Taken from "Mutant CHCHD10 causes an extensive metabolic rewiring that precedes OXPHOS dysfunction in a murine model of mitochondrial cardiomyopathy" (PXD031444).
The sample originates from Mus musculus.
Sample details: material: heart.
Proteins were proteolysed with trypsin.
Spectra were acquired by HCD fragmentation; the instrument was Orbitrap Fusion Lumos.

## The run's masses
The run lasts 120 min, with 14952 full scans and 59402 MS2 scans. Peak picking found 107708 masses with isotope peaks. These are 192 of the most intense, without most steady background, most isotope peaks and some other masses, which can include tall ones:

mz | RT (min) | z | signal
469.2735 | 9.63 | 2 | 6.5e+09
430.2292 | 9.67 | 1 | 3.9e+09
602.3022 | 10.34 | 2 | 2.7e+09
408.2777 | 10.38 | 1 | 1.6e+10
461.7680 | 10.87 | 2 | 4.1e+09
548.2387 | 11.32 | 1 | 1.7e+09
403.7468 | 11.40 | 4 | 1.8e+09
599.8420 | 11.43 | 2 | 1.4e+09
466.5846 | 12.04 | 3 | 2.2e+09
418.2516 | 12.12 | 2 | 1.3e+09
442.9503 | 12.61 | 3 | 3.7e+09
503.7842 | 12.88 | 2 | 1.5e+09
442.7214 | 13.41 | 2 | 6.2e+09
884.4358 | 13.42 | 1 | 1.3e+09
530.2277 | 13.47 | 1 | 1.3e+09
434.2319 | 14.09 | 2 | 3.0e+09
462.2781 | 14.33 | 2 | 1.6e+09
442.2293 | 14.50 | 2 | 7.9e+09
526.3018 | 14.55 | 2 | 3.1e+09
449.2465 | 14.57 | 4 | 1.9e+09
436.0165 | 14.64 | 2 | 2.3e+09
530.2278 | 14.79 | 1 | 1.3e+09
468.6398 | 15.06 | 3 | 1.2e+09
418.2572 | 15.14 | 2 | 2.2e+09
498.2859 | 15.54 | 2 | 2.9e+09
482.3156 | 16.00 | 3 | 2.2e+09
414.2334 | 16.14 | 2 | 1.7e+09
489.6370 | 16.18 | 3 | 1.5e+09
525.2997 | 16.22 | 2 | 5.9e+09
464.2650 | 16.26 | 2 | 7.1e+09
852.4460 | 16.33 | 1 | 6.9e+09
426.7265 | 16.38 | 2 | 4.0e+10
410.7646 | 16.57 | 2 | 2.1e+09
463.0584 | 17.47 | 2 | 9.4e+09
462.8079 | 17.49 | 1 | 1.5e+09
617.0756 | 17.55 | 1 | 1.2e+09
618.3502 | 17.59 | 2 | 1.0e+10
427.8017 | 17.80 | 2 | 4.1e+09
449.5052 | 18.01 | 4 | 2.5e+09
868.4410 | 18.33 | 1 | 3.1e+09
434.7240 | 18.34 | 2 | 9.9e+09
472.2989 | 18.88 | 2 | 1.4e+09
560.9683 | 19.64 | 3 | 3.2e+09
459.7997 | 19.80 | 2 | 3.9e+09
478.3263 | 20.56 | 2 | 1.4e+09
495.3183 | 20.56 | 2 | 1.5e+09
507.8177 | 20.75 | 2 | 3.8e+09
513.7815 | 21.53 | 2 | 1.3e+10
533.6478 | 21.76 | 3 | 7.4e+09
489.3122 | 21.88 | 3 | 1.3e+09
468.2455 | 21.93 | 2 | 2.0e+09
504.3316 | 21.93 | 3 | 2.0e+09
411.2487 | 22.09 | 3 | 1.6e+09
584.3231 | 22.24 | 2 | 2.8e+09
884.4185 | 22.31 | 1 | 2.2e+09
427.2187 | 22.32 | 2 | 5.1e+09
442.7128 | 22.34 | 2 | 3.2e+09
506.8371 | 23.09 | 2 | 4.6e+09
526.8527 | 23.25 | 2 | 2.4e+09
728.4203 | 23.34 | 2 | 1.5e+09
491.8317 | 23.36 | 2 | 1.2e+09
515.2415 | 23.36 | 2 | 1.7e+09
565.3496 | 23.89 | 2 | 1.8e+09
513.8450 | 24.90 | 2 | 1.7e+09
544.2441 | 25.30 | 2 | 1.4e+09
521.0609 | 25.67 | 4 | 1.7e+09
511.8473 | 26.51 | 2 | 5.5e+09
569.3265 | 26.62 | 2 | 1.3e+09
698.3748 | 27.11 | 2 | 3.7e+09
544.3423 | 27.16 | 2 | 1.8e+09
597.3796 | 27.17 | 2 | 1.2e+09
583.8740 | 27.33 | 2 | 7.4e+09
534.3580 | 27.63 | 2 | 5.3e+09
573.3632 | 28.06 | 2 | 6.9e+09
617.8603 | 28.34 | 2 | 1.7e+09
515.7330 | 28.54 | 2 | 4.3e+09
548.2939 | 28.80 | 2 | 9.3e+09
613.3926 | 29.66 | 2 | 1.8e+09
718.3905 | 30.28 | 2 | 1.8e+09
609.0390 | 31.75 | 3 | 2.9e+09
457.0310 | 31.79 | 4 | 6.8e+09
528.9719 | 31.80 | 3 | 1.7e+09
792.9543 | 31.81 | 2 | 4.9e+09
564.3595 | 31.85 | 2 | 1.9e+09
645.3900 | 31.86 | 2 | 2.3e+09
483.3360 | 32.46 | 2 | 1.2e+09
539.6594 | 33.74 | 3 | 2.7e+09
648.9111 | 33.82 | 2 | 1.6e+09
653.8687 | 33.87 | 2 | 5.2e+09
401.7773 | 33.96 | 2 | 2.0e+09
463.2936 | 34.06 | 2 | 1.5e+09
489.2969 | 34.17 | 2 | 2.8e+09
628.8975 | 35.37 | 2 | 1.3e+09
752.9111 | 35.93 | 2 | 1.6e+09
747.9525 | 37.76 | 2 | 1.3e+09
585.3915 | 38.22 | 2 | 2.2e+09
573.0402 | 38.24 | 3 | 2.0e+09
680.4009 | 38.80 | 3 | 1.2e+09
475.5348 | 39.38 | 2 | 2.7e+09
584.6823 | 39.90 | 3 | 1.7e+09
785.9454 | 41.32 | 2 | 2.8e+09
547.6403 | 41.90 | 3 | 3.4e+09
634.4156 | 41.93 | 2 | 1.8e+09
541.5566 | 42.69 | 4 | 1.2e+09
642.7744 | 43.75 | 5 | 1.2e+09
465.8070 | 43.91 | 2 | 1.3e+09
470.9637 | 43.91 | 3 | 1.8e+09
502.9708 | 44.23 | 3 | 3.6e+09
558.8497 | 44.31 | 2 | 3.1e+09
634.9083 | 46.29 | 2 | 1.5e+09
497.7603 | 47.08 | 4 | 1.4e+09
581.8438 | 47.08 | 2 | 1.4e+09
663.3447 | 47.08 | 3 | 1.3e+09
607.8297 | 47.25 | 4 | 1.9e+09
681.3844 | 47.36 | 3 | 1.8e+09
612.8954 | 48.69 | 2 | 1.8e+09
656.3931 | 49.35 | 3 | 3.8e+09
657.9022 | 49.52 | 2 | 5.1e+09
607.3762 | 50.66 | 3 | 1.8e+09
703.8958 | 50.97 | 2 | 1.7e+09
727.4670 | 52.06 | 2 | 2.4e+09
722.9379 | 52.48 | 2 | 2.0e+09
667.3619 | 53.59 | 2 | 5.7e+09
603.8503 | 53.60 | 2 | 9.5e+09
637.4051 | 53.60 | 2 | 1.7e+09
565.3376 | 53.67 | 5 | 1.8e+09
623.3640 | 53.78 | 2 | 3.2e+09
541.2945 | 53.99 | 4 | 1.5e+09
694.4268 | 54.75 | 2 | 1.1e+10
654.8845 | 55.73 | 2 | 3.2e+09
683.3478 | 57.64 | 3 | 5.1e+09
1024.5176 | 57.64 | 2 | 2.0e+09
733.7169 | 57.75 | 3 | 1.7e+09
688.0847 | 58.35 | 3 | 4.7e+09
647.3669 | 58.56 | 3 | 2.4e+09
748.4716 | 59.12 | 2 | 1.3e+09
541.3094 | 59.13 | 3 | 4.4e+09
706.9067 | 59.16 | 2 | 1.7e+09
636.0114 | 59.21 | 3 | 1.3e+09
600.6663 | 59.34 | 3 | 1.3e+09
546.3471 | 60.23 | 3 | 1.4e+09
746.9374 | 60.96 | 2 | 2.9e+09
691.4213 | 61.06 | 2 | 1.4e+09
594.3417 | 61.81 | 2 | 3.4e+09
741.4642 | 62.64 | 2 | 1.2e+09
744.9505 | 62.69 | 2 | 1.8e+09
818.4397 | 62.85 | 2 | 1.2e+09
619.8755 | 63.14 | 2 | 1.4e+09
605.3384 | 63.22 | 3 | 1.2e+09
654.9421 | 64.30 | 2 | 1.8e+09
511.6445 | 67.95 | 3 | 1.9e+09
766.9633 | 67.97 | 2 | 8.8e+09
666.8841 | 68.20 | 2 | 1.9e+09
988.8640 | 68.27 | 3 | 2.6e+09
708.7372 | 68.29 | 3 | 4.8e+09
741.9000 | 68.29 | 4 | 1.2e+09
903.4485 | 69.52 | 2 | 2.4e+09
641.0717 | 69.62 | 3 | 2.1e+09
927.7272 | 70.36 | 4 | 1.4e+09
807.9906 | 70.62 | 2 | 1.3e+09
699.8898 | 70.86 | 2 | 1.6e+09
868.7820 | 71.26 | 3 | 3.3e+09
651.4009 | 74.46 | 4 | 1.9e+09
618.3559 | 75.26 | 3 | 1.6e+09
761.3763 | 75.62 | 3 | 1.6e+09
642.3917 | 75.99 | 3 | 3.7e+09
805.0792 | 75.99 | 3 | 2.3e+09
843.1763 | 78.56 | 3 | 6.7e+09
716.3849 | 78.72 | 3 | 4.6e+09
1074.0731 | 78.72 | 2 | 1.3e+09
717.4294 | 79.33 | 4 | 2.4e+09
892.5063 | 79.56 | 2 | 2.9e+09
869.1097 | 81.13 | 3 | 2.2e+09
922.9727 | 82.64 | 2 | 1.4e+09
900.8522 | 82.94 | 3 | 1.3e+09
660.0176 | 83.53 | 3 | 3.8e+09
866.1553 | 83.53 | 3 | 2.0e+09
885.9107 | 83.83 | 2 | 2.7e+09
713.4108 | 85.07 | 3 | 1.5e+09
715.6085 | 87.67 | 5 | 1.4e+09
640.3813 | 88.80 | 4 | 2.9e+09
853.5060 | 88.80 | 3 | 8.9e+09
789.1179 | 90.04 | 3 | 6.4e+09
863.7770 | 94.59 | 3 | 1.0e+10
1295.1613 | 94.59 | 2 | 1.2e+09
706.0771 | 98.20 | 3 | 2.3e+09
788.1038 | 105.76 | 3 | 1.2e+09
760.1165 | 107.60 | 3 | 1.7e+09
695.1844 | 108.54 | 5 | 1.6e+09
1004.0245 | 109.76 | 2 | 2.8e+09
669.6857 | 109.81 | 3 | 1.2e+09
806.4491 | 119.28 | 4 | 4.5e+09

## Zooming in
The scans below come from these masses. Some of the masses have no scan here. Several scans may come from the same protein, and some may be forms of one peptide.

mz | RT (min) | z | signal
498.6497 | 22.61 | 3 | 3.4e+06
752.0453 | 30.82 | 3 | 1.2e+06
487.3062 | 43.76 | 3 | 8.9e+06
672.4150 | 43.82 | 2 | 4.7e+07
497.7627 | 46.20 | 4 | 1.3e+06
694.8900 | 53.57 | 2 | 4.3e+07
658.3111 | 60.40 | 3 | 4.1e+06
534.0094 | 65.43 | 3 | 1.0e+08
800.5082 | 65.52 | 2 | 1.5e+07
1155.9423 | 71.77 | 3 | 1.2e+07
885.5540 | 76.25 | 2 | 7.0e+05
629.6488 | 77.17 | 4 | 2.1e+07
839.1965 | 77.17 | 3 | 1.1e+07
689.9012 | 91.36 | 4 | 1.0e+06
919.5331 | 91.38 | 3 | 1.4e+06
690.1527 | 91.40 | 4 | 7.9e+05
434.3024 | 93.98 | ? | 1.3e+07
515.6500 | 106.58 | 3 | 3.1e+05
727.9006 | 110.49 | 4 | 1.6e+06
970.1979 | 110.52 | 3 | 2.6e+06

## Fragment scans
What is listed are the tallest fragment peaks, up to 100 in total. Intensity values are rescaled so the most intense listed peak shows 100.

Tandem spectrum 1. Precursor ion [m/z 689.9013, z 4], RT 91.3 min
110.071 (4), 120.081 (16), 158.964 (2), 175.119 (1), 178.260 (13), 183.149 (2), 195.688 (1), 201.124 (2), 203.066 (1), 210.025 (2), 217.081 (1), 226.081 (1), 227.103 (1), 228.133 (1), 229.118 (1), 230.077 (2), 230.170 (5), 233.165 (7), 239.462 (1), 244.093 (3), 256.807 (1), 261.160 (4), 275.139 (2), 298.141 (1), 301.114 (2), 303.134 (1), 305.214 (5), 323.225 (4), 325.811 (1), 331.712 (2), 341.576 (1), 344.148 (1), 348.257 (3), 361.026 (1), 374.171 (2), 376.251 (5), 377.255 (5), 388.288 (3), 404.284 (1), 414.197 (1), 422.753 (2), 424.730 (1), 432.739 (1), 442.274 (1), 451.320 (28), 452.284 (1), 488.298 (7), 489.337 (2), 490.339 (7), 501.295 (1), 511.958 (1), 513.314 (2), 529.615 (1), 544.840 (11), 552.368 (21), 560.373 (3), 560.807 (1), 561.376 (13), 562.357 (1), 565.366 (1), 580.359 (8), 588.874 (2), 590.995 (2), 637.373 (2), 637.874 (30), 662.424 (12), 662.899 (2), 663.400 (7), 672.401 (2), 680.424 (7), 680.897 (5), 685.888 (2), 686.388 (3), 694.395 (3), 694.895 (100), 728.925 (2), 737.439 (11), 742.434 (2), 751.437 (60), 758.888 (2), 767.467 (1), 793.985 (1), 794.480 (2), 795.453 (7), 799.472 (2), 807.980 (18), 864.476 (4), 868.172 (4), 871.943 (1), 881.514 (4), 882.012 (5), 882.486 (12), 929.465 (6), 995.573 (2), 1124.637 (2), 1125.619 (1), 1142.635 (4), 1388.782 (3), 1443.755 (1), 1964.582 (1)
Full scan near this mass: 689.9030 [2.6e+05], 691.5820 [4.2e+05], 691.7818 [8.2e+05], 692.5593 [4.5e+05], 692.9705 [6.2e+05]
Identified fragments: 451.320: y(1) +K(+304.21) | 552.368: y(2) +T | 680.424: y(3) +Q | 795.453: y(4) +D | 882.486: y(5) +S | 995.573: y(6) +L | 1142.635: y(7) +F | 488.298: b(6)^2 | 544.840: b(7)^2 +I | 580.359: b(8)^2 +A | 637.874: b(9)^2 +D | 1388.782: b(10) +N | 694.895: b(10)^2 | 751.437: b(11)^2 +I | 807.980: b(12)^2 +I | 881.514: b(13)^2 +F | 663.400: y(3)-NH3 | 331.712: y(3)-H2O^2 | 864.476: y(5)-H2O | 432.739: y(5)-H2O^2 | 1124.637: y(7)-H2O | 1125.619: y(7)-NH3 | 422.753: b(5)-H2O^2 | 685.888: b(10)-H2O^2 | 686.388: b(10)-NH3^2 | 742.434: b(11)-H2O^2 | 799.472: b(12)-NH3^2 | 561.376: a(2) | 201.124: int LS | 203.066: int SD | 228.133: int NI | 230.077: int DN | 233.165: int IF-CO | 244.093: int DQ | 261.160: int IF | 301.114: int ADN | 414.197: int IADN | 120.081: Imm-F | 305.214: tag ion | 882.012: b(13)^2 iso1
Best candidate: (+304.21)-RQATTIIADNIIFLSDQTK(+304.21) [confident]
Protein: Single-stranded DNA-binding protein (Ssbp1, Q8R2K3)

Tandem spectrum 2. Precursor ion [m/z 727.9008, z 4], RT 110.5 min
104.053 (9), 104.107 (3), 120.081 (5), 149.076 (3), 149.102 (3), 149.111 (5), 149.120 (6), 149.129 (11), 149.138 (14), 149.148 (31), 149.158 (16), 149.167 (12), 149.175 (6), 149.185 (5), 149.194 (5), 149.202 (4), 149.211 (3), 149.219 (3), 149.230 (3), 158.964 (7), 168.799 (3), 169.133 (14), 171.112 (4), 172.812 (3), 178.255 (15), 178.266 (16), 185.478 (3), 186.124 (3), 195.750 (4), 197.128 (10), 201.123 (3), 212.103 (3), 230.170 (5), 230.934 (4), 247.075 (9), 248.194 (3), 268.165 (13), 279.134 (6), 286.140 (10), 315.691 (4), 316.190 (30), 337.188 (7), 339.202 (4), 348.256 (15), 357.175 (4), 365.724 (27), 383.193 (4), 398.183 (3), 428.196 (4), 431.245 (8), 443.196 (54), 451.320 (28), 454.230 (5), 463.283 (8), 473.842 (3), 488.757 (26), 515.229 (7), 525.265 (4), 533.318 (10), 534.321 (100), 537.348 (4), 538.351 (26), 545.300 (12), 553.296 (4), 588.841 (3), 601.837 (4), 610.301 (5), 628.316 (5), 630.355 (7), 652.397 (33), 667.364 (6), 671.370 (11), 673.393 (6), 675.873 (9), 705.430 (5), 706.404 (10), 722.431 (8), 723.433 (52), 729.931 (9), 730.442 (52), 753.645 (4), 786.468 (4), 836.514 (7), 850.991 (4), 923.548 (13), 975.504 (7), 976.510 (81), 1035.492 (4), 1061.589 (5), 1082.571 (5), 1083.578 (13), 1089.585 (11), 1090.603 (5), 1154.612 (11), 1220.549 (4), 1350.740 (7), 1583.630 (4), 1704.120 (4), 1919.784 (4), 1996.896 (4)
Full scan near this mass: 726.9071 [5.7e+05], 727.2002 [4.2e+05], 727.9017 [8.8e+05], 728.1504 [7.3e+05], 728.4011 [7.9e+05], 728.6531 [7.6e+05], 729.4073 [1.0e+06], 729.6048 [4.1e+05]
Identified fragments: 451.320: y(1) +K(+304.21) | 538.351: y(2) +S | 652.397: y(3) +N | 723.433: y(4) +A | 836.514: y(5) +I | 923.548: y(6) +S | 1083.578: y(7) +C(+57.02) | 1154.612: y(8) +A | 1350.740: y(10) +PV | 675.873: y(10)^2 | 463.283: b(2) +(+304.21)-SA | 534.321: b(3) +A | 730.442: b(5) +PV | 976.510: b(7) +MD | 1089.585: b(8) +L | 706.404: y(4)-NH3 | 667.364: y(10)-NH3^2 | 169.133: int PV-CO | 171.112: int LG | 197.128: int PV | 201.123: int SI | 247.075: int MD | 268.165: int APV | 286.140: int GLD | 339.202: int AAPV | 357.175: int GLDA | 383.193: int DAPV | 428.196: int PVAC(+57.02) | 443.196: int PVMD | 515.229: int PVAC(+57.02)S | 628.316: int PVAC(+57.02)SI | 104.053: Imm-M
Best candidate: (+304.21)-SAAPVMDLLGLDAPVAC(+57.02)SIANSK(+304.21) [confident]
Protein: Stromal membrane-associated protein 2 (Smap2, Q7TN29)

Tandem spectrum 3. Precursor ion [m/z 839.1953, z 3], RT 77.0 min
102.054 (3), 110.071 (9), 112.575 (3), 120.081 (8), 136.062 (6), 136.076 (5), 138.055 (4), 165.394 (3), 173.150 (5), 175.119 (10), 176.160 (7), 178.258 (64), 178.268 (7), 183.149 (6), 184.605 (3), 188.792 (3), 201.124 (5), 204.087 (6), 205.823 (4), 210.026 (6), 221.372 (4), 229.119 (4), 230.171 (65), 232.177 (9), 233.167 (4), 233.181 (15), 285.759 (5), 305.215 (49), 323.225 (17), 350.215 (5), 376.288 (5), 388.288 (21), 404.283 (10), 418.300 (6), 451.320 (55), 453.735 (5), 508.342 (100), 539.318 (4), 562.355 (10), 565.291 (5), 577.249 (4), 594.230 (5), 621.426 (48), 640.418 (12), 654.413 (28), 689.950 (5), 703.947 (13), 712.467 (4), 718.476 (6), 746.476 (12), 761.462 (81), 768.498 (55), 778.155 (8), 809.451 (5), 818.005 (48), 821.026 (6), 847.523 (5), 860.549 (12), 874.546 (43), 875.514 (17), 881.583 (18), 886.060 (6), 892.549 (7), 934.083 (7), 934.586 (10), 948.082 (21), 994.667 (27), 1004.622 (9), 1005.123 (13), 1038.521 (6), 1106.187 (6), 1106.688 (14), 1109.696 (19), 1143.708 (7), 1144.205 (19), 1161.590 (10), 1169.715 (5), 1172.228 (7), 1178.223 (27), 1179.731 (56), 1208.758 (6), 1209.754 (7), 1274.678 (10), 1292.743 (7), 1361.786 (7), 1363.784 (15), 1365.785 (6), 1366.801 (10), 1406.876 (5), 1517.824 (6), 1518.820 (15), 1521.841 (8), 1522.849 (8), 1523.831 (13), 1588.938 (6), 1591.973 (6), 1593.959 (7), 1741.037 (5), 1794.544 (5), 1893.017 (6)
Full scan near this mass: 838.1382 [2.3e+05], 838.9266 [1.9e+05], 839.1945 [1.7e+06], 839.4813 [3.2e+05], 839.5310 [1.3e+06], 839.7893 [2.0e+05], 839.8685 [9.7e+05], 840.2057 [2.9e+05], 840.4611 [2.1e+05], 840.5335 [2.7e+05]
Identified fragments: 451.320: y(1) +K(+304.21) | 508.342: y(2) +G | 621.426: y(3) +L | 768.498: y(4) +F | 881.583: y(5) +L | 994.667: y(6) +L | 1109.696: y(7) +D | 1208.758: y(8) +V | 821.026: y(9)^2 +K(+304.21) | 746.476: b(4) | 875.514: b(5) +E | 654.413: b(6)^2 +K(+304.21) | 1406.876: b(7) +V | 703.947: b(7)^2 | 761.462: b(8)^2 +D | 818.005: b(9)^2 +L | 874.546: b(10)^2 +L | 948.082: b(11)^2 +F | 1004.622: b(12)^2 +L | 718.476: a(4) | 847.523: a(5) | 201.124: int DL-CO | 229.119: int DL | 562.355: int EK(+304.21) | 102.054: Imm-E | 120.081: Imm-F | 305.215: tag ion | 1005.123: b(12)^2 iso1 | 1209.754: y(8) iso1
Best candidate: LAEK(+304.21)EK(+304.21)VDLLFLGK(+304.21) [confident]
Protein: Electron transfer flavoprotein subunit beta (Etfb, Q9DCW4)

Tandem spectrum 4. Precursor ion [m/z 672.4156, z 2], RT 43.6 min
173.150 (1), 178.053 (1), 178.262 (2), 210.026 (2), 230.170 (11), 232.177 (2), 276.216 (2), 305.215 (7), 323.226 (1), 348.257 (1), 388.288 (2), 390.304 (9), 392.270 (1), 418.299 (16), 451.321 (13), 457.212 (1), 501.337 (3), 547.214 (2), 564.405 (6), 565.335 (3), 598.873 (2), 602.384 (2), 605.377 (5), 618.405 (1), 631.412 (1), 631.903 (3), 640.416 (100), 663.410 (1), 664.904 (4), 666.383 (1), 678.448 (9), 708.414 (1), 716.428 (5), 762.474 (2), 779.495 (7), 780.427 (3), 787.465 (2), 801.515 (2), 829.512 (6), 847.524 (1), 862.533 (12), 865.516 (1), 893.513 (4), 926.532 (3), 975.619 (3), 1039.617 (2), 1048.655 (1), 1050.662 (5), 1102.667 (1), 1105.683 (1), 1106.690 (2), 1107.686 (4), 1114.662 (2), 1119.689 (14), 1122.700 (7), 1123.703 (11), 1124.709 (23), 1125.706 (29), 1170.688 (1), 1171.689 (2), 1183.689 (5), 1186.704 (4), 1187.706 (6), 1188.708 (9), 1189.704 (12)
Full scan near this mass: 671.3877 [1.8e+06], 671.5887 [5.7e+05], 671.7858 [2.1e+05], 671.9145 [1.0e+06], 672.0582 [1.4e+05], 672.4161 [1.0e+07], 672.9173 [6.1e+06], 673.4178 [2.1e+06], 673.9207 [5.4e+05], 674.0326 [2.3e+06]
Identified fragments: 451.321: y(1) +K(+304.21) | 564.405: y(2) +I | 779.495: y(5) +ASG | 926.532: y(6) +M(+15.99) | 418.299: b(1) +(+304.21)-I | 565.335: b(2) +M(+15.99) | 780.427: b(5) +ASG | 893.513: b(6) +I | 762.474: y(5)-NH3 | 862.533: y(6)-CH4SO | 501.337: b(2)-CH4SO | 716.428: b(5)-CH4SO | 829.512: b(6)-CH4SO | 390.304: a(1) | 865.516: a(6) | 640.416: prec-CH4SO^2 | 663.410: prec-H2O^2 | 305.215: tag ion
Best candidate: (+304.21)-IM(+15.99)ASGIK(+304.21) [probable]
Protein: PR domain zinc finger protein 2 (Prdm2, A2A7B5)

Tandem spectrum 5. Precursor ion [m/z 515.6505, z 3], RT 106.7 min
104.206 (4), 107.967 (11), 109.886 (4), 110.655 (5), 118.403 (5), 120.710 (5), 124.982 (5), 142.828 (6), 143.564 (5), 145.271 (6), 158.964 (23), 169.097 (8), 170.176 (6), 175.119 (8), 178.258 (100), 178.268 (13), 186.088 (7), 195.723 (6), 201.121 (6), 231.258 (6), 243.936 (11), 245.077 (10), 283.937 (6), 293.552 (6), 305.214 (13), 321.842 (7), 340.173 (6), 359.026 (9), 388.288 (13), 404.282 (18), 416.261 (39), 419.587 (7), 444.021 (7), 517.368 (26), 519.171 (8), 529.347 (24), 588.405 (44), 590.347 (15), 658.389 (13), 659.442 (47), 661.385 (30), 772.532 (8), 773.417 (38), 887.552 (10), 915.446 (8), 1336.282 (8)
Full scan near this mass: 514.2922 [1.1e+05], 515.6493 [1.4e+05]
Identified fragments: 175.119: y(1) +R | 416.261: y(4) +GLA | 529.347: y(5) +L | 658.389: y(6) +E | 773.417: y(7) +D | 404.282: b(1) +(+304.21)-V | 517.368: b(2) +L | 588.405: b(3) +A | 659.442: b(4) +A | 772.532: b(5) +L | 887.552: b(6) +D | 245.077: int DE | 305.214: tag ion
Best candidate: (+304.21)-VLAALDELGLAR [confident]
Protein: Steryl-sulfatase (Sts, P50427)

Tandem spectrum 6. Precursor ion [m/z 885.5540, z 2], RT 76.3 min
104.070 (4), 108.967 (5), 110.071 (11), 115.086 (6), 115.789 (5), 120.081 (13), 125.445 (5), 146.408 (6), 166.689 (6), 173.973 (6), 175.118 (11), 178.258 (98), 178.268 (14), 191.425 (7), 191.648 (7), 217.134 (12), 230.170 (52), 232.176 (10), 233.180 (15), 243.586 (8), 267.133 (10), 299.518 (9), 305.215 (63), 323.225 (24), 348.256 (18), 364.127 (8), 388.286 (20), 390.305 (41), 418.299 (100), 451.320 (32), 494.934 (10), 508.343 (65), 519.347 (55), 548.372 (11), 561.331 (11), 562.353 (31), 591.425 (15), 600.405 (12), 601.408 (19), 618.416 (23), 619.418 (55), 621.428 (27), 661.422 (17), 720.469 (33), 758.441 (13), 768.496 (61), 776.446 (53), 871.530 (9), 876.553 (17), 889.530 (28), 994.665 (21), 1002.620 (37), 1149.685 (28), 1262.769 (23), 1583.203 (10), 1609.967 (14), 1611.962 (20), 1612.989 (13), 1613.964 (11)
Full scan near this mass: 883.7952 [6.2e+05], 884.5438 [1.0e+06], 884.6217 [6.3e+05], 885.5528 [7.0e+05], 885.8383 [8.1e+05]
Relative to scan 3, this peptide measures about 745.47 Da lighter. Shared peaks include that scan's y(1), y(2), y(3), y(4) and y(6). Moved by the same mass: scan 3's b(7) to 661.422 (b(3) here).
Identified fragments: 451.320: y(1) +K(+304.21) | 508.343: y(2) +G | 621.428: y(3) +L | 768.496: y(4) +F | 994.665: y(6) +LL | 562.353: b(2) +EK(+304.21) | 661.422: b(3) +V | 776.446: b(4) +D | 889.530: b(5) +L | 1002.620: b(6) +L | 1149.685: b(7) +F | 1262.769: b(8) +L | 758.441: b(4)-H2O | 871.530: b(5)-H2O | 876.553: prec-H2O^2 | 120.081: Imm-F | 305.215: tag ion
Best candidate: EK(+304.21)VDLLFLGK(+304.21) [confident]
Protein: Electron transfer flavoprotein subunit beta (Etfb, Q9DCW4)

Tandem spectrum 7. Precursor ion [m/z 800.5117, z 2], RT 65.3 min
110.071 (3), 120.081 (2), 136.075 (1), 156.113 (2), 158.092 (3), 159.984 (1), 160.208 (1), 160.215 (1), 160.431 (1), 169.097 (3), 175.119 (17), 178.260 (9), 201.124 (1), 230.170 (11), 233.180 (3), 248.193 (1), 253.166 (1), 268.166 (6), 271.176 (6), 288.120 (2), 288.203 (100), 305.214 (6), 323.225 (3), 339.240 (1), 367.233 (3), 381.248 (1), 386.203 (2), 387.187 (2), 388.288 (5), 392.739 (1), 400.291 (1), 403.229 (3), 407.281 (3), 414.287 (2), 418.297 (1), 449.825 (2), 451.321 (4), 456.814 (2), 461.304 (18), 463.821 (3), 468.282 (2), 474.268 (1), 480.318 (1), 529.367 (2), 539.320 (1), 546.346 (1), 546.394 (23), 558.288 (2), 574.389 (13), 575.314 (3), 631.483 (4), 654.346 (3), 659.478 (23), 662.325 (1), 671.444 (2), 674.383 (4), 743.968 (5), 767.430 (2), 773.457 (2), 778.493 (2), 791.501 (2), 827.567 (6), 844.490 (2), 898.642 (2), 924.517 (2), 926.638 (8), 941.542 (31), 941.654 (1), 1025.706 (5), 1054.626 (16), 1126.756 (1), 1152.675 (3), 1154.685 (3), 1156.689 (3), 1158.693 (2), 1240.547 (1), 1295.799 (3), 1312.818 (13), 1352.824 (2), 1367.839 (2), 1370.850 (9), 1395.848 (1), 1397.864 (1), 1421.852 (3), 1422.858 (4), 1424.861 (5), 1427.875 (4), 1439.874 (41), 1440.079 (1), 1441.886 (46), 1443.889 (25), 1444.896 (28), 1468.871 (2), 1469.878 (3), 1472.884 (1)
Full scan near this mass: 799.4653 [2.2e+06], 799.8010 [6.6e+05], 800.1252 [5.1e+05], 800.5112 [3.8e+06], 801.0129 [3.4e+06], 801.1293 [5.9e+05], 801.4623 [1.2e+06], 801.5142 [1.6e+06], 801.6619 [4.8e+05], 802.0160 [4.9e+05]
Identified fragments: 175.119: y(1) +R | 288.203: y(2) +L | 403.229: y(3) +D | 474.268: y(4) +A | 575.314: y(5) +T | 674.383: y(6) +V | 773.457: y(7) +V | 844.490: y(8) +A | 941.542: y(9) +P | 1054.626: y(10) +L | 743.968: y(11)^2 +K(+304.21) | 546.394: b(2) +LK(+304.21) | 659.478: b(3) +L | 827.567: b(5) +PA | 926.638: b(6) +V | 463.821: b(6)^2 | 1025.706: b(7) +V | 1126.756: b(8) +T | 1312.818: b(10) +AD | 158.092: y(1)-NH3 | 271.176: y(2)-NH3 | 386.203: y(3)-NH3 | 558.288: y(5)-NH3 | 924.517: y(9)-NH3 | 529.367: b(2)-NH3 | 1295.799: b(10)-NH3 | 631.483: a(3) | 898.642: a(6) | 791.501: prec-H2O^2 | 169.097: int PA | 201.124: int VT | 268.166: int PAV | 288.120: int TAD | 367.233: int PAVV | 381.248: int LPAV | 387.187: int VTAD | 468.282: int PAVVT | 539.320: int PAVVTA | 305.214: tag ion
Best candidate: LK(+304.21)LPAVVTADLR [confident]
Protein: Electron transfer flavoprotein subunit beta (Etfb, Q9DCW4)

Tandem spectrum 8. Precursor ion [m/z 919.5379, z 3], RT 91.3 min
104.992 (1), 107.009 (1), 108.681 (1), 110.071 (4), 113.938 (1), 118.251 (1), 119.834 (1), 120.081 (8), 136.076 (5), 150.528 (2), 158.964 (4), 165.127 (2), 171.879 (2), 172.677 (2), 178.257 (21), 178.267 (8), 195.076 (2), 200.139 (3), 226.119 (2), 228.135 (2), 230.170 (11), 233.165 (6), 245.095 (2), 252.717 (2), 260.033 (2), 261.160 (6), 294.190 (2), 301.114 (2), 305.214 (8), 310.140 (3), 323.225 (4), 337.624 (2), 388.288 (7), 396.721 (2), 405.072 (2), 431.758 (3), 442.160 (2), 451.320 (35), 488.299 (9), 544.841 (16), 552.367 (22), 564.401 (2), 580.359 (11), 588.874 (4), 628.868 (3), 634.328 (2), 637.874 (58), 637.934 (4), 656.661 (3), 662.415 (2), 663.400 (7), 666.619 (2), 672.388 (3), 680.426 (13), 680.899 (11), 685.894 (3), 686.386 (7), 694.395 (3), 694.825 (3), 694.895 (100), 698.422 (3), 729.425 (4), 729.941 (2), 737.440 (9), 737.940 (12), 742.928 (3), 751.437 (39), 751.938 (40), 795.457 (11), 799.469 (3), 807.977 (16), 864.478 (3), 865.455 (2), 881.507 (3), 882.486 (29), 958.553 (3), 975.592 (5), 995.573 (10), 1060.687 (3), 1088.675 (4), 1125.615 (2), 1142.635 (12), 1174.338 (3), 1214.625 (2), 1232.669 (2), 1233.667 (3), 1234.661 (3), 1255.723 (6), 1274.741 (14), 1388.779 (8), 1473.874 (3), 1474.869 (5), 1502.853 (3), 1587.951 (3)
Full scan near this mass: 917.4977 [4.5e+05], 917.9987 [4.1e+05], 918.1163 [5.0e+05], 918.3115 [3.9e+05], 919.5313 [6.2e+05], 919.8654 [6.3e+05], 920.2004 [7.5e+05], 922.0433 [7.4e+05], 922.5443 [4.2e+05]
The same neutral mass as scan 1, at another charge and at about the same time. Shared peaks include scan 1's b(13)^2, y(1), y(2), y(3), y(4), y(5), y(6) and y(7).
Identified fragments: 451.320: y(1) +K(+304.21) | 552.367: y(2) +T | 680.426: y(3) +Q | 795.457: y(4) +D | 882.486: y(5) +S | 995.573: y(6) +L | 1142.635: y(7) +F | 1255.723: y(8) +I | 431.758: b(5)^2 | 975.592: b(6) +I | 488.299: b(6)^2 | 1088.675: b(7) +I | 544.841: b(7)^2 | 580.359: b(8)^2 +A | 1274.741: b(9) +D | 637.874: b(9)^2 | 1388.779: b(10) +N | 694.895: b(10)^2 | 751.437: b(11)^2 +I | 807.977: b(12)^2 +I | 881.507: b(13)^2 +F | 662.415: y(3)-H2O | 663.400: y(3)-NH3 | 864.478: y(5)-H2O | 865.455: y(5)-NH3 | 1125.615: y(7)-NH3 | 628.868: b(9)-H2O^2 | 685.894: b(10)-H2O^2 | 686.386: b(10)-NH3^2 | 742.928: b(11)-NH3^2 | 799.469: b(12)-NH3^2 | 1060.687: a(7) | 200.139: int NI-CO | 228.135: int NI | 233.165: int IF-CO | 261.160: int IF | 301.114: int ADN | 120.081: Imm-F | 305.214: tag ion | 751.938: b(11)^2 iso1
Best candidate: (+304.21)-RQATTIIADNIIFLSDQTK(+304.21) [probable]
Protein: Single-stranded DNA-binding protein (Ssbp1, Q8R2K3)

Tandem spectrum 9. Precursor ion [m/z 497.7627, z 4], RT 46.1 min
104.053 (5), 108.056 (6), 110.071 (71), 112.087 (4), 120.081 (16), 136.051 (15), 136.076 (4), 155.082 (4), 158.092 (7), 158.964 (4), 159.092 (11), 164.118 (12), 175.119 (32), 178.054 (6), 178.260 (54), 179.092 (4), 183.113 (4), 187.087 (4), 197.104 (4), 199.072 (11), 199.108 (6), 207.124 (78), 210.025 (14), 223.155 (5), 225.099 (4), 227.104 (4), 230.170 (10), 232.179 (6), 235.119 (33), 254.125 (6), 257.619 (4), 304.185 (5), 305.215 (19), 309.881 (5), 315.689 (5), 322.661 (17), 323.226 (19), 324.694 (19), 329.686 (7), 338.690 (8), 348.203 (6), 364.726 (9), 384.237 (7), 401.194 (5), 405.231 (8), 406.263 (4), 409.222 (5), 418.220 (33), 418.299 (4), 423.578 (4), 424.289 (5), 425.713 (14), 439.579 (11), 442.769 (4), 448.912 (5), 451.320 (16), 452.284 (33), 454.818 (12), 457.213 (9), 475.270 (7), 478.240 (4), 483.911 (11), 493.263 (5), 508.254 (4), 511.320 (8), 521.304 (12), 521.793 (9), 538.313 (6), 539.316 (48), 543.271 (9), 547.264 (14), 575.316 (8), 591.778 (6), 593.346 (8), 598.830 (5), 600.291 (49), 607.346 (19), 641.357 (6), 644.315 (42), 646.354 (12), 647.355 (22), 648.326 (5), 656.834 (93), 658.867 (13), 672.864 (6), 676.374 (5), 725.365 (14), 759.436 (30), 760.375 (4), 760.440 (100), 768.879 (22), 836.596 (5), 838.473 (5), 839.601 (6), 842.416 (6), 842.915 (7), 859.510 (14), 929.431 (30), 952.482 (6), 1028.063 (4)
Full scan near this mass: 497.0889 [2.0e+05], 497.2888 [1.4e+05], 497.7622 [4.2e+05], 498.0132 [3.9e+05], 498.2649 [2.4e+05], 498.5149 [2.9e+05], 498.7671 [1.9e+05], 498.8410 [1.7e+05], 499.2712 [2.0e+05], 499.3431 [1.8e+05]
Identified fragments: 175.119: y(1) +R | 418.220: y(3) +GW | 547.264: y(4) +E | 644.315: y(5) +P | 322.661: y(5)^2 | 929.431: y(8) +PGM | 543.271: y(9)^2 +R | 600.291: y(10)^2 +N | 656.834: y(11)^2 +L | 725.365: y(12)^2 +H | 483.911: y(12)^3 | 768.879: y(13)^2 +S | 452.284: b(1) +(+304.21)-F | 539.316: b(2) +S | 676.374: b(3) +H | 338.690: b(3)^2 | 607.346: b(8)^2 | 405.231: b(8)^3 | 672.864: b(9)^2 +M | 448.912: b(9)^3 | 158.092: y(1)-NH3 | 401.194: y(3)-NH3 | 591.778: y(10)-NH3^2 | 648.326: y(11)-NH3^2 | 521.304: b(2)-H2O | 329.686: b(3)-H2O^2 | 521.793: b(6)-NH3^2 | 598.830: b(8)-NH3^2 | 424.289: a(1) | 511.320: a(2) | 493.263: prec-H2O^4 | 155.082: int PG | 197.104: int SH-CO | 199.108: int PE-CO | 225.099: int SH | 227.104: int PE | 384.237: int LNR | 104.053: Imm-M | 110.071: Imm-H | 112.087: Imm-R-NH3 | 120.081: Imm-F | 159.092: Imm-W | 305.215: tag ion
Best candidate: (+304.21)-FSHLNRPGMPEGWR [confident]
Protein: Multimerin-2 (Mmrn2, A6H6E2)

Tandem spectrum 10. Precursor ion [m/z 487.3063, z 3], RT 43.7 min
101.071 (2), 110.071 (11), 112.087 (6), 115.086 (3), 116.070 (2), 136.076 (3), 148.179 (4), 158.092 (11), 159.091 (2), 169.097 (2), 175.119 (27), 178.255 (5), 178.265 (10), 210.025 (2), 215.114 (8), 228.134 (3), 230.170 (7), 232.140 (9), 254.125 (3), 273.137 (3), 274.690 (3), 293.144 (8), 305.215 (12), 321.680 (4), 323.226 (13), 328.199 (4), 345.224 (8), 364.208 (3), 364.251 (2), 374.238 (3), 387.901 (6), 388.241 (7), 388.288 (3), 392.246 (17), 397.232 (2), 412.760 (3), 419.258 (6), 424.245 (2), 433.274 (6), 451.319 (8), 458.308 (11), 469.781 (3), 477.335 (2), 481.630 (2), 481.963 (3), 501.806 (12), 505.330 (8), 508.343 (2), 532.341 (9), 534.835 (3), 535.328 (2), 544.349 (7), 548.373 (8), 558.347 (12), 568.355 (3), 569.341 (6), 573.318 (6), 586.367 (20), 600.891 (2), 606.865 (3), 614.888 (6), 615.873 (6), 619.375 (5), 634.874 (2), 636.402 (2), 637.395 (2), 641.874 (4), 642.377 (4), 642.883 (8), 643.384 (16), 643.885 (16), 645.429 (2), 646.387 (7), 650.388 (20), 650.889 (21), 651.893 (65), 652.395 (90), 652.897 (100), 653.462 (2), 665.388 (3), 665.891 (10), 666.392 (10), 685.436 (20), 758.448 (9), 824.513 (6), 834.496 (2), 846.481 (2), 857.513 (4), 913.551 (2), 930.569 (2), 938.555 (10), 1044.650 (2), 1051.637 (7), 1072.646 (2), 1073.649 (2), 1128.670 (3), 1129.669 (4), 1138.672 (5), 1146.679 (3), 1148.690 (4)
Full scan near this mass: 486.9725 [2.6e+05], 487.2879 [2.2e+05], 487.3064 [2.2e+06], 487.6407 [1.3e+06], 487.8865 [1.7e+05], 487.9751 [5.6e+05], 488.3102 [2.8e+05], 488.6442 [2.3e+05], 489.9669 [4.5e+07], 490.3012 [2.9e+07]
Identified fragments: 175.119: y(1) +R | 232.140: y(2) +G | 345.224: y(3) +L | 458.308: y(4) +L | 586.367: y(5) +Q | 685.436: y(6) +V | 534.835: y(9)^2 +LNR | 392.246: b(1) +(+304.21)-S | 505.330: b(2) +L | 619.375: b(3) +N | 388.241: b(4)^2 +R | 501.806: b(6)^2 +VQ | 558.347: b(7)^2 +L | 614.888: b(8)^2 +L | 158.092: y(1)-NH3 | 215.114: y(2)-NH3 | 328.199: y(3)-NH3 | 569.341: y(5)-NH3 | 824.513: y(7)-NH3 | 412.760: y(7)-NH3^2 | 938.555: y(8)-NH3 | 469.781: y(8)-NH3^2 | 1051.637: y(9)-NH3 | 758.448: b(4)-NH3 | 857.513: b(5)-NH3 | 364.251: a(1) | 477.335: a(2) | 481.630: prec-NH3^3 | 101.071: Imm-Q | 112.087: Imm-R-NH3 | 305.215: tag ion | 481.963: prec-NH3^3 iso1
Best candidate: (+304.21)-SLNRVQLLGR [confident]
Protein: Single-stranded DNA-binding protein (Ssbp1, Q8R2K3)

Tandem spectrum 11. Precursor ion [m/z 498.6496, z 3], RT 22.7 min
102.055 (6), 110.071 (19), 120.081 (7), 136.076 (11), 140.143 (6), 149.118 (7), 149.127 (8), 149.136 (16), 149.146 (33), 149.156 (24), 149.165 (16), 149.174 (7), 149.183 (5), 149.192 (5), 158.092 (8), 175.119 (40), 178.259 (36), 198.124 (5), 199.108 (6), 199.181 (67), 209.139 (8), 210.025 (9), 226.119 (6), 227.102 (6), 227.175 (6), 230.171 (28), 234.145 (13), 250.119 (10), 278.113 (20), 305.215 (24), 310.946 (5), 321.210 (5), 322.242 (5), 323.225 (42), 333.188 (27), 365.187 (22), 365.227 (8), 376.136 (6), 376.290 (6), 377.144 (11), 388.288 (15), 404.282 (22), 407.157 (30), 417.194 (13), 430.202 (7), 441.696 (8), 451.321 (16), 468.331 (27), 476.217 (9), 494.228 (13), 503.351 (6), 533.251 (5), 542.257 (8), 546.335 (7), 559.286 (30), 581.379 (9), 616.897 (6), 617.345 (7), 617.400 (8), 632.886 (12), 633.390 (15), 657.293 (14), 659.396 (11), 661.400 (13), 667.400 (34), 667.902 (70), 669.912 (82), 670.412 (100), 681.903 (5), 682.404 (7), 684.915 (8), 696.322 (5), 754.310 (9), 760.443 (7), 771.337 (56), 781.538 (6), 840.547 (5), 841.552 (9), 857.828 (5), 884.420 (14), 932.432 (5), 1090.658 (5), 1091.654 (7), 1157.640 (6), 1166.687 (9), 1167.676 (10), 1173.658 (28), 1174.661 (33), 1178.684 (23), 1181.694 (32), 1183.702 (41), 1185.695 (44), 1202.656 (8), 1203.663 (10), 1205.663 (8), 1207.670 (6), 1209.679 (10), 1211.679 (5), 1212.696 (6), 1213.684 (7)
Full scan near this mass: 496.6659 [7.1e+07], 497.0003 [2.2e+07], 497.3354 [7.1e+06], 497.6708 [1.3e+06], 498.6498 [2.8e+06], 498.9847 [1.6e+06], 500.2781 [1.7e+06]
Identified fragments: 175.119: y(1) +R | 333.188: y(3) +AS | 559.286: y(5) +PE | 1090.658: y(7) +VK(+304.21) | 404.282: b(1) +(+304.21)-V | 503.351: b(2) +V | 468.331: b(3)^2 +K(+304.21) | 581.379: b(5)^2 +PE | 616.897: b(6)^2 +A | 158.092: y(1)-NH3 | 542.257: y(5)-NH3 | 376.290: a(1) | 102.055: Imm-E | 305.215: tag ion | 617.400: b(6)^2 iso1
Best candidate: (+304.21)-VVK(+304.21)PEASR [likely]
Protein: rRNA methyltransferase 2, mitochondrial (Mrm2, Q9CPY0), if the peptide is right

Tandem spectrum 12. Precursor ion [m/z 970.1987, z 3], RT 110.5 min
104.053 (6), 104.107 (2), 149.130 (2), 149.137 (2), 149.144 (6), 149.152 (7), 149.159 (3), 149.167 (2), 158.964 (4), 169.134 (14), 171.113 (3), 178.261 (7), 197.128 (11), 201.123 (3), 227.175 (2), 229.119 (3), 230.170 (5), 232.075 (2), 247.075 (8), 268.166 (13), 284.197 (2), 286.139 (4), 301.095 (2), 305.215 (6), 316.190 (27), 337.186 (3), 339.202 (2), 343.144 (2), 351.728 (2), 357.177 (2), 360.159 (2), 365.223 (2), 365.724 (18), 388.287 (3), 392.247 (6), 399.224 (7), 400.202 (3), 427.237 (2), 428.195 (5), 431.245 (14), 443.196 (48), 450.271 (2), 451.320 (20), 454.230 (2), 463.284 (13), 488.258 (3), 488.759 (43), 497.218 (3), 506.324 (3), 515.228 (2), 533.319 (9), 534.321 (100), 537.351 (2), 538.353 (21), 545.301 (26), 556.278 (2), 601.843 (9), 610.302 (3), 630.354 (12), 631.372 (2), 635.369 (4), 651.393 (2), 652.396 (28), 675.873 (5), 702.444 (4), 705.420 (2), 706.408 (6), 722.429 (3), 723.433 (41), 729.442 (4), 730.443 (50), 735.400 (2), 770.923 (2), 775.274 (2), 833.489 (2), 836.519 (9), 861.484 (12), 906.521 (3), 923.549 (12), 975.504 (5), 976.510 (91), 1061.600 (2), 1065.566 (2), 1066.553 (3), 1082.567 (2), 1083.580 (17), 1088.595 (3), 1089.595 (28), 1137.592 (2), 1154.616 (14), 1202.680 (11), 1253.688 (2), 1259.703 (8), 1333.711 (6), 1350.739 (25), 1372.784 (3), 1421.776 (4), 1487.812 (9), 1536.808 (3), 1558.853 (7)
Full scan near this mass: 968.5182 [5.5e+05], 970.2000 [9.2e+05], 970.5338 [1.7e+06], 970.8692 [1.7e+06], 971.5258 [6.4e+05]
The same neutral mass as scan 2, at another charge and at about the same time. Shared peaks include scan 2's y(3), y(4), y(5), y(6), y(7), y(8), y(10) and y(10)^2.
Identified fragments: 451.320: y(1) +K(+304.21) | 538.353: y(2) +S | 652.396: y(3) +N | 723.433: y(4) +A | 836.519: y(5) +I | 923.549: y(6) +S | 1083.580: y(7) +C(+57.02) | 1154.616: y(8) +A | 1253.688: y(9) +V | 1350.739: y(10) +P | 675.873: y(10)^2 | 1421.776: y(11) +A | 1536.808: y(12) +D | 392.247: b(1) +(+304.21)-S | 463.284: b(2) +A | 534.321: b(3) +A | 631.372: b(4) +P | 730.443: b(5) +V | 861.484: b(6) +M | 976.510: b(7) +D | 1089.595: b(8) +L | 1202.680: b(9) +L | 1259.703: b(10) +G | 1372.784: b(11) +L | 1487.812: b(12) +D | 1558.853: b(13) +A | 635.369: y(3)-NH3 | 705.420: y(4)-H2O | 706.408: y(4)-NH3 | 906.521: y(6)-NH3 | 1065.566: y(7)-H2O | 1066.553: y(7)-NH3 | 1137.592: y(8)-NH3 | 1333.711: y(10)-NH3 | 506.324: a(3) | 702.444: a(5) | 833.489: a(6) | 1061.600: a(8) | 169.134: int PV-CO | 171.113: int LG | 197.128: int PV | 201.123: int SI | 227.175: int LL | 229.119: int DL | 232.075: int AC(+57.02) | 247.075: int MD | 268.166: int APV | 284.197: int LLG | 286.139: int GLD | 339.202: int AAPV | 357.177: int GLDA | 360.159: int MDL | 399.224: int DLLG | 428.195: int PVAC(+57.02) | 443.196: int PVMD | 515.228: int PVAC(+57.02)S | 556.278: int PVMDL | 104.053: Imm-M | 305.215: tag ion
Best candidate: (+304.21)-SAAPVMDLLGLDAPVAC(+57.02)SIANSK(+304.21) [confident]
Protein: Stromal membrane-associated protein 2 (Smap2, Q7TN29)

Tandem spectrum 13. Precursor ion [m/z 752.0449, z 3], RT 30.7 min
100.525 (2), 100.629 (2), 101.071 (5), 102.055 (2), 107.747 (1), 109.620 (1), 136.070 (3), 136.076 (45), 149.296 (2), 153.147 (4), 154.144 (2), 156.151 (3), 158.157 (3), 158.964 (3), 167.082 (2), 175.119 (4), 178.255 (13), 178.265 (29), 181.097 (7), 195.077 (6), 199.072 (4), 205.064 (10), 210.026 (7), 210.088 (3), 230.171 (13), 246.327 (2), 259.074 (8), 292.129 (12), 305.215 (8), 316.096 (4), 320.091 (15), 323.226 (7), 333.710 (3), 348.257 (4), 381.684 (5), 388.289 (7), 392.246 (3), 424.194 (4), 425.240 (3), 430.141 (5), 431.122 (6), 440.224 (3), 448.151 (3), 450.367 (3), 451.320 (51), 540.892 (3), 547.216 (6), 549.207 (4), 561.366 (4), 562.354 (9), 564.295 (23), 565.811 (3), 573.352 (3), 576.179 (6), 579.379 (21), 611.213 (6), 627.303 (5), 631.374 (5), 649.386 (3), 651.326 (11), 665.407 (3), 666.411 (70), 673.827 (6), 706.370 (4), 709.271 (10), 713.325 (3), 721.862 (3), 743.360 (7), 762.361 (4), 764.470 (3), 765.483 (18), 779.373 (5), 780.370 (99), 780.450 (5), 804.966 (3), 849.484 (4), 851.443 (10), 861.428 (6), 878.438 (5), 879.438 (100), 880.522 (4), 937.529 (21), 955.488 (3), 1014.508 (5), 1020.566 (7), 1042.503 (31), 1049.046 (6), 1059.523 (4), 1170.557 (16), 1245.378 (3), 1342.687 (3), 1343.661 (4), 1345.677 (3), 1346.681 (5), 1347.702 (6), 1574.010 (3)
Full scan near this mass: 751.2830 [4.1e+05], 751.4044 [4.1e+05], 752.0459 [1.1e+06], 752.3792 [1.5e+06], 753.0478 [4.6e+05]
Identified fragments: 451.320: y(1) +K(+304.21) | 579.379: y(2) +Q | 666.411: y(3) +S | 333.710: y(3)^2 | 765.483: y(4) +V | 937.529: y(6) +GD | 392.246: b(1) +(+304.21)-S | 564.295: b(3) +GD | 651.326: b(4) +S | 780.370: b(5) +E | 879.438: b(6) +V | 1042.503: b(7) +Y | 1170.557: b(8) +Q | 561.366: y(2)-H2O | 562.354: y(2)-NH3 | 649.386: y(3)-NH3 | 1020.566: y(7)-CH4SO | 762.361: b(5)-H2O | 861.428: b(6)-H2O | 851.443: a(6) | 1014.508: a(7) | 205.064: int M(+15.99)G | 292.129: int YQ | 320.091: int M(+15.99)GD | 448.151: int QM(+15.99)GD | 101.071: Imm-Q | 102.055: Imm-E | 136.076: Imm-Y | 305.215: tag ion
Best candidate: (+304.21)-SGDSEVYQM(+15.99)GDVSQK(+304.21) [confident]
Protein: Single-stranded DNA-binding protein (Ssbp1, Q8R2K3)

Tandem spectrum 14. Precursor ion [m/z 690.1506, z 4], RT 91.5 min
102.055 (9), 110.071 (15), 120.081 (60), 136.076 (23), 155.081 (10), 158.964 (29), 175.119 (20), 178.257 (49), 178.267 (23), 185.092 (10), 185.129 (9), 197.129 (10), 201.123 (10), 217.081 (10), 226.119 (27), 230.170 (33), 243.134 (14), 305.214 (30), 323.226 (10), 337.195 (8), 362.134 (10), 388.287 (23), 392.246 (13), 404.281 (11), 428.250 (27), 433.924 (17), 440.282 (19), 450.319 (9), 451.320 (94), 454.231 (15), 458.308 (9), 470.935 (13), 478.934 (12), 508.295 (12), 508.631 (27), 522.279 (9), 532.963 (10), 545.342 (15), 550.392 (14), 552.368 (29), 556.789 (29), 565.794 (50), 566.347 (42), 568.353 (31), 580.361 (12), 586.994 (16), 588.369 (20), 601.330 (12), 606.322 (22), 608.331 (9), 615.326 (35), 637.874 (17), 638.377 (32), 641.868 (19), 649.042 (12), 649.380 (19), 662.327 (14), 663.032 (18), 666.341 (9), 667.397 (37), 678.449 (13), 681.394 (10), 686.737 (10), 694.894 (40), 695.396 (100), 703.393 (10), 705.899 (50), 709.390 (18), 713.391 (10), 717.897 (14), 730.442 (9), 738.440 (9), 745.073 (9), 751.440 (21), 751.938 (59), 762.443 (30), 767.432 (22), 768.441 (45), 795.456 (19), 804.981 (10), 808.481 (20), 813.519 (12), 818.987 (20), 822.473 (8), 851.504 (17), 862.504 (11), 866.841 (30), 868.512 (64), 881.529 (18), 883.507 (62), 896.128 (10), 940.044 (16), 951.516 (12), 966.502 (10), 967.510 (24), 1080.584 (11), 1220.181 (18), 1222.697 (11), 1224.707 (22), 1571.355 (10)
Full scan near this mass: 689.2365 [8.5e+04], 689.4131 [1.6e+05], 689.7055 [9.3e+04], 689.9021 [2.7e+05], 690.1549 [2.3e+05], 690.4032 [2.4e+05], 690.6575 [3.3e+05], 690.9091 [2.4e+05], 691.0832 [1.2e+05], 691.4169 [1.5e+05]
Identified fragments: 451.320: y(1) +K(+304.21) | 552.368: y(2) +T | 795.456: y(4) +DQ | 862.504: b(5) | 580.361: b(8)^2 +IIA | 637.874: b(9)^2 +D | 694.894: b(10)^2 +N | 751.440: b(11)^2 +I | 120.081: Imm-F | 305.214: tag ion | 638.377: b(9)^2 iso1 | 695.396: b(10)^2 iso1 | 751.938: b(11)^2 iso1
Best candidate: (+304.21)-RQATTIIADNIIFLSDQTK(+304.21) at M+1 [likely] or (+304.21)-RQATTIIADN(+0.98)IIFLSDQTK(+304.21) [unlikely]
Protein: Single-stranded DNA-binding protein (Ssbp1, Q8R2K3)

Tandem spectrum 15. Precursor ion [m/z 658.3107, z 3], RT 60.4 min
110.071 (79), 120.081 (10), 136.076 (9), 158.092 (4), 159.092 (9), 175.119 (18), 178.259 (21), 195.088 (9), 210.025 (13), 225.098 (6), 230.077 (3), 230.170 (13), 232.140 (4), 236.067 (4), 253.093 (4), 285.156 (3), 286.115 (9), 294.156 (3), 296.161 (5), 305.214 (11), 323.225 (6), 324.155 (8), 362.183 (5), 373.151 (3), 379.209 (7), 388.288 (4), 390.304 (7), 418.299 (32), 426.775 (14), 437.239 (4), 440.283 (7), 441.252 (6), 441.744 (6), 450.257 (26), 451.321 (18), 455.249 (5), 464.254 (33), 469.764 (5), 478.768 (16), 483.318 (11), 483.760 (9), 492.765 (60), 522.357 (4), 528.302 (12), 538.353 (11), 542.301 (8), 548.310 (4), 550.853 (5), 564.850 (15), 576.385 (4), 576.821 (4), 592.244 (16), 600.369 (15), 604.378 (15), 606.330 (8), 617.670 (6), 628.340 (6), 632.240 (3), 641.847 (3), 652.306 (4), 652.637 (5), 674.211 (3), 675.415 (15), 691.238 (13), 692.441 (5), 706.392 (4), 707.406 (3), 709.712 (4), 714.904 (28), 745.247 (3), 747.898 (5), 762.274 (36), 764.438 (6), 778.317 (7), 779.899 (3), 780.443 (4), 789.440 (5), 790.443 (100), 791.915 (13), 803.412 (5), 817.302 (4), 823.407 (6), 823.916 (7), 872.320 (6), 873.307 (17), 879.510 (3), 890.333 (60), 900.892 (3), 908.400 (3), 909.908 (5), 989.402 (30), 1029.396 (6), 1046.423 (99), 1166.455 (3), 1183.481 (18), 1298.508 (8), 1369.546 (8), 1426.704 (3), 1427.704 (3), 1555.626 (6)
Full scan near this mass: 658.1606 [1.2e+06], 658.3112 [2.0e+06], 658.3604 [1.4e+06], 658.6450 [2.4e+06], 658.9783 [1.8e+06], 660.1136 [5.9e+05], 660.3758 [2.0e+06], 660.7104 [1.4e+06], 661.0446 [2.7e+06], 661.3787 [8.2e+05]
Identified fragments: no ion series assigned
Best candidate: no peptide assigned

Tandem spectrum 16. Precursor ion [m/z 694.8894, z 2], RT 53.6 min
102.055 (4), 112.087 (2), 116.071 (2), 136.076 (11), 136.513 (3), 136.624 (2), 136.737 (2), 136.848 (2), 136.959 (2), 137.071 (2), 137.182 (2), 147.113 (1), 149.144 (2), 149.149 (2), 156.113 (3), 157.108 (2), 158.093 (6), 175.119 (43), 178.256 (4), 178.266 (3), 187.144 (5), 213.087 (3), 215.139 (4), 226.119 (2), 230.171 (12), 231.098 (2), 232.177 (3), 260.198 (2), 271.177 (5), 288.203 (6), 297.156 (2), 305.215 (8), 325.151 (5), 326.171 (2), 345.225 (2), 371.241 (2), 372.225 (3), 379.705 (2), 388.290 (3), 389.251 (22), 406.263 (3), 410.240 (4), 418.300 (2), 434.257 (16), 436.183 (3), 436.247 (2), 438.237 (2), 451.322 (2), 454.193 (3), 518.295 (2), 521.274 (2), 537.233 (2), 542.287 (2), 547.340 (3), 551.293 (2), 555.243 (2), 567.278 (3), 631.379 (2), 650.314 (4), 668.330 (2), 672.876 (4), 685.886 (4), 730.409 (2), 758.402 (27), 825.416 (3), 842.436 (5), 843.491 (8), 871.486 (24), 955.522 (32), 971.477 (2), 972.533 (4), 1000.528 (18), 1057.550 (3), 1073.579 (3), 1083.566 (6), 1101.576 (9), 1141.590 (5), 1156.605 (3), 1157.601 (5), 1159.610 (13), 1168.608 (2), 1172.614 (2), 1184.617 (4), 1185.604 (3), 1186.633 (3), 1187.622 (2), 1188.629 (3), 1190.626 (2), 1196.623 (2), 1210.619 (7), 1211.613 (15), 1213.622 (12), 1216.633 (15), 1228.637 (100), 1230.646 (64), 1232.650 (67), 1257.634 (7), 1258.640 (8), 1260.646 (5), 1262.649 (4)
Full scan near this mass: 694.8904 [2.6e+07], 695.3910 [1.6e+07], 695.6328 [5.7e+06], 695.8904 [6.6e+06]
Identified fragments: 175.119: y(1) +R | 288.203: y(2) +L | 389.251: y(3) +T | 518.295: y(4) +E | 631.379: y(5) +L | 842.436: y(8) +D(-18.01)GG | 955.522: y(9) +I | 434.257: b(1) +(+304.21)-E | 547.340: b(2) +I | 758.402: b(5) +D(-18.01)GG | 871.486: b(6) +L | 1000.528: b(7) +E | 1101.576: b(8) +T | 157.108: y(1)-H2O | 158.093: y(1)-NH3 | 271.177: y(2)-NH3 | 371.241: y(3)-H2O | 372.225: y(3)-NH3 | 825.416: y(8)-NH3 | 1083.566: b(8)-H2O | 406.263: a(1) | 730.409: a(5) | 843.491: a(6) | 972.533: a(7) | 1073.579: a(8) | 685.886: prec-H2O^2 | 325.151: int ID(-18.01)GG | 102.055: Imm-E | 112.087: Imm-R-NH3 | 305.215: tag ion
Best candidate: (+304.21)-EID(-18.01)GGLETLR [probable]
Protein: Electron transfer flavoprotein subunit beta (Etfb, Q9DCW4)

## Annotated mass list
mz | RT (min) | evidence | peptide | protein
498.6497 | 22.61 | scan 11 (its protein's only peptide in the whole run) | (+304.21)-VVK(+304.21)PEASR (uncertain) | Mrm2, if the peptide is right (rests on one peptide)
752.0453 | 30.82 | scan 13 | (+304.21)-SGDSEVYQM(+15.99)GDVSQK(+304.21) | Ssbp1
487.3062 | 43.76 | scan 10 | (+304.21)-SLNRVQLLGR | Ssbp1
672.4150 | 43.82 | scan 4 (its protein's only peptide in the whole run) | (+304.21)-IM(+15.99)ASGIK(+304.21) | Prdm2 (rests on one peptide)
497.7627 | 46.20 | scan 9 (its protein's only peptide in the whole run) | (+304.21)-FSHLNRPGMPEGWR | Mmrn2 (rests on one peptide)
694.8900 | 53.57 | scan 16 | (+304.21)-EID(-18.01)GGLETLR | Etfb
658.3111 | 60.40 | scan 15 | unknown | -
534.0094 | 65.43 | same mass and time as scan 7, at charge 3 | LK(+304.21)LPAVVTADLR | Etfb
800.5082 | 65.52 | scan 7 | LK(+304.21)LPAVVTADLR | Etfb
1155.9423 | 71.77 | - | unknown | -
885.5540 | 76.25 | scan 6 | EK(+304.21)VDLLFLGK(+304.21) | Etfb
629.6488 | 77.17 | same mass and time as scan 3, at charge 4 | LAEK(+304.21)EK(+304.21)VDLLFLGK(+304.21) | Etfb
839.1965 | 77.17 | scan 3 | LAEK(+304.21)EK(+304.21)VDLLFLGK(+304.21) | Etfb
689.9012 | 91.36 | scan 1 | (+304.21)-RQATTIIADNIIFLSDQTK(+304.21) | Ssbp1
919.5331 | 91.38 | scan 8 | (+304.21)-RQATTIIADNIIFLSDQTK(+304.21) | Ssbp1
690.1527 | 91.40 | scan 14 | (+304.21)-RQATTIIADNIIFLSDQTK(+304.21) at M+1 (uncertain) | Ssbp1
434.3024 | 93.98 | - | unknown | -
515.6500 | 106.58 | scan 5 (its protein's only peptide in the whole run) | (+304.21)-VLAALDELGLAR | Sts (rests on one peptide)
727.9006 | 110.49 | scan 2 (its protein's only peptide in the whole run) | (+304.21)-SAAPVMDLLGLDAPVAC(+57.02)SIANSK(+304.21) | Smap2 (rests on one peptide)
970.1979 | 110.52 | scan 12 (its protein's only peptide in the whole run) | (+304.21)-SAAPVMDLLGLDAPVAC(+57.02)SIANSK(+304.21) | Smap2 (rests on one peptide)

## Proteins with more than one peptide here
- Scans 1, 8, 10, 13 and 14: 3 peptides of Single-stranded DNA-binding protein (Ssbp1, Q8R2K3). These scans cover residues 29-38, 67-81 and 127-145 of its 148 residues.
- Scans 3, 6, 7 and 16: 4 peptides of Electron transfer flavoprotein subunit beta (Etfb, Q9DCW4). These scans cover residues 111-124 and 165-186 of its 255 residues.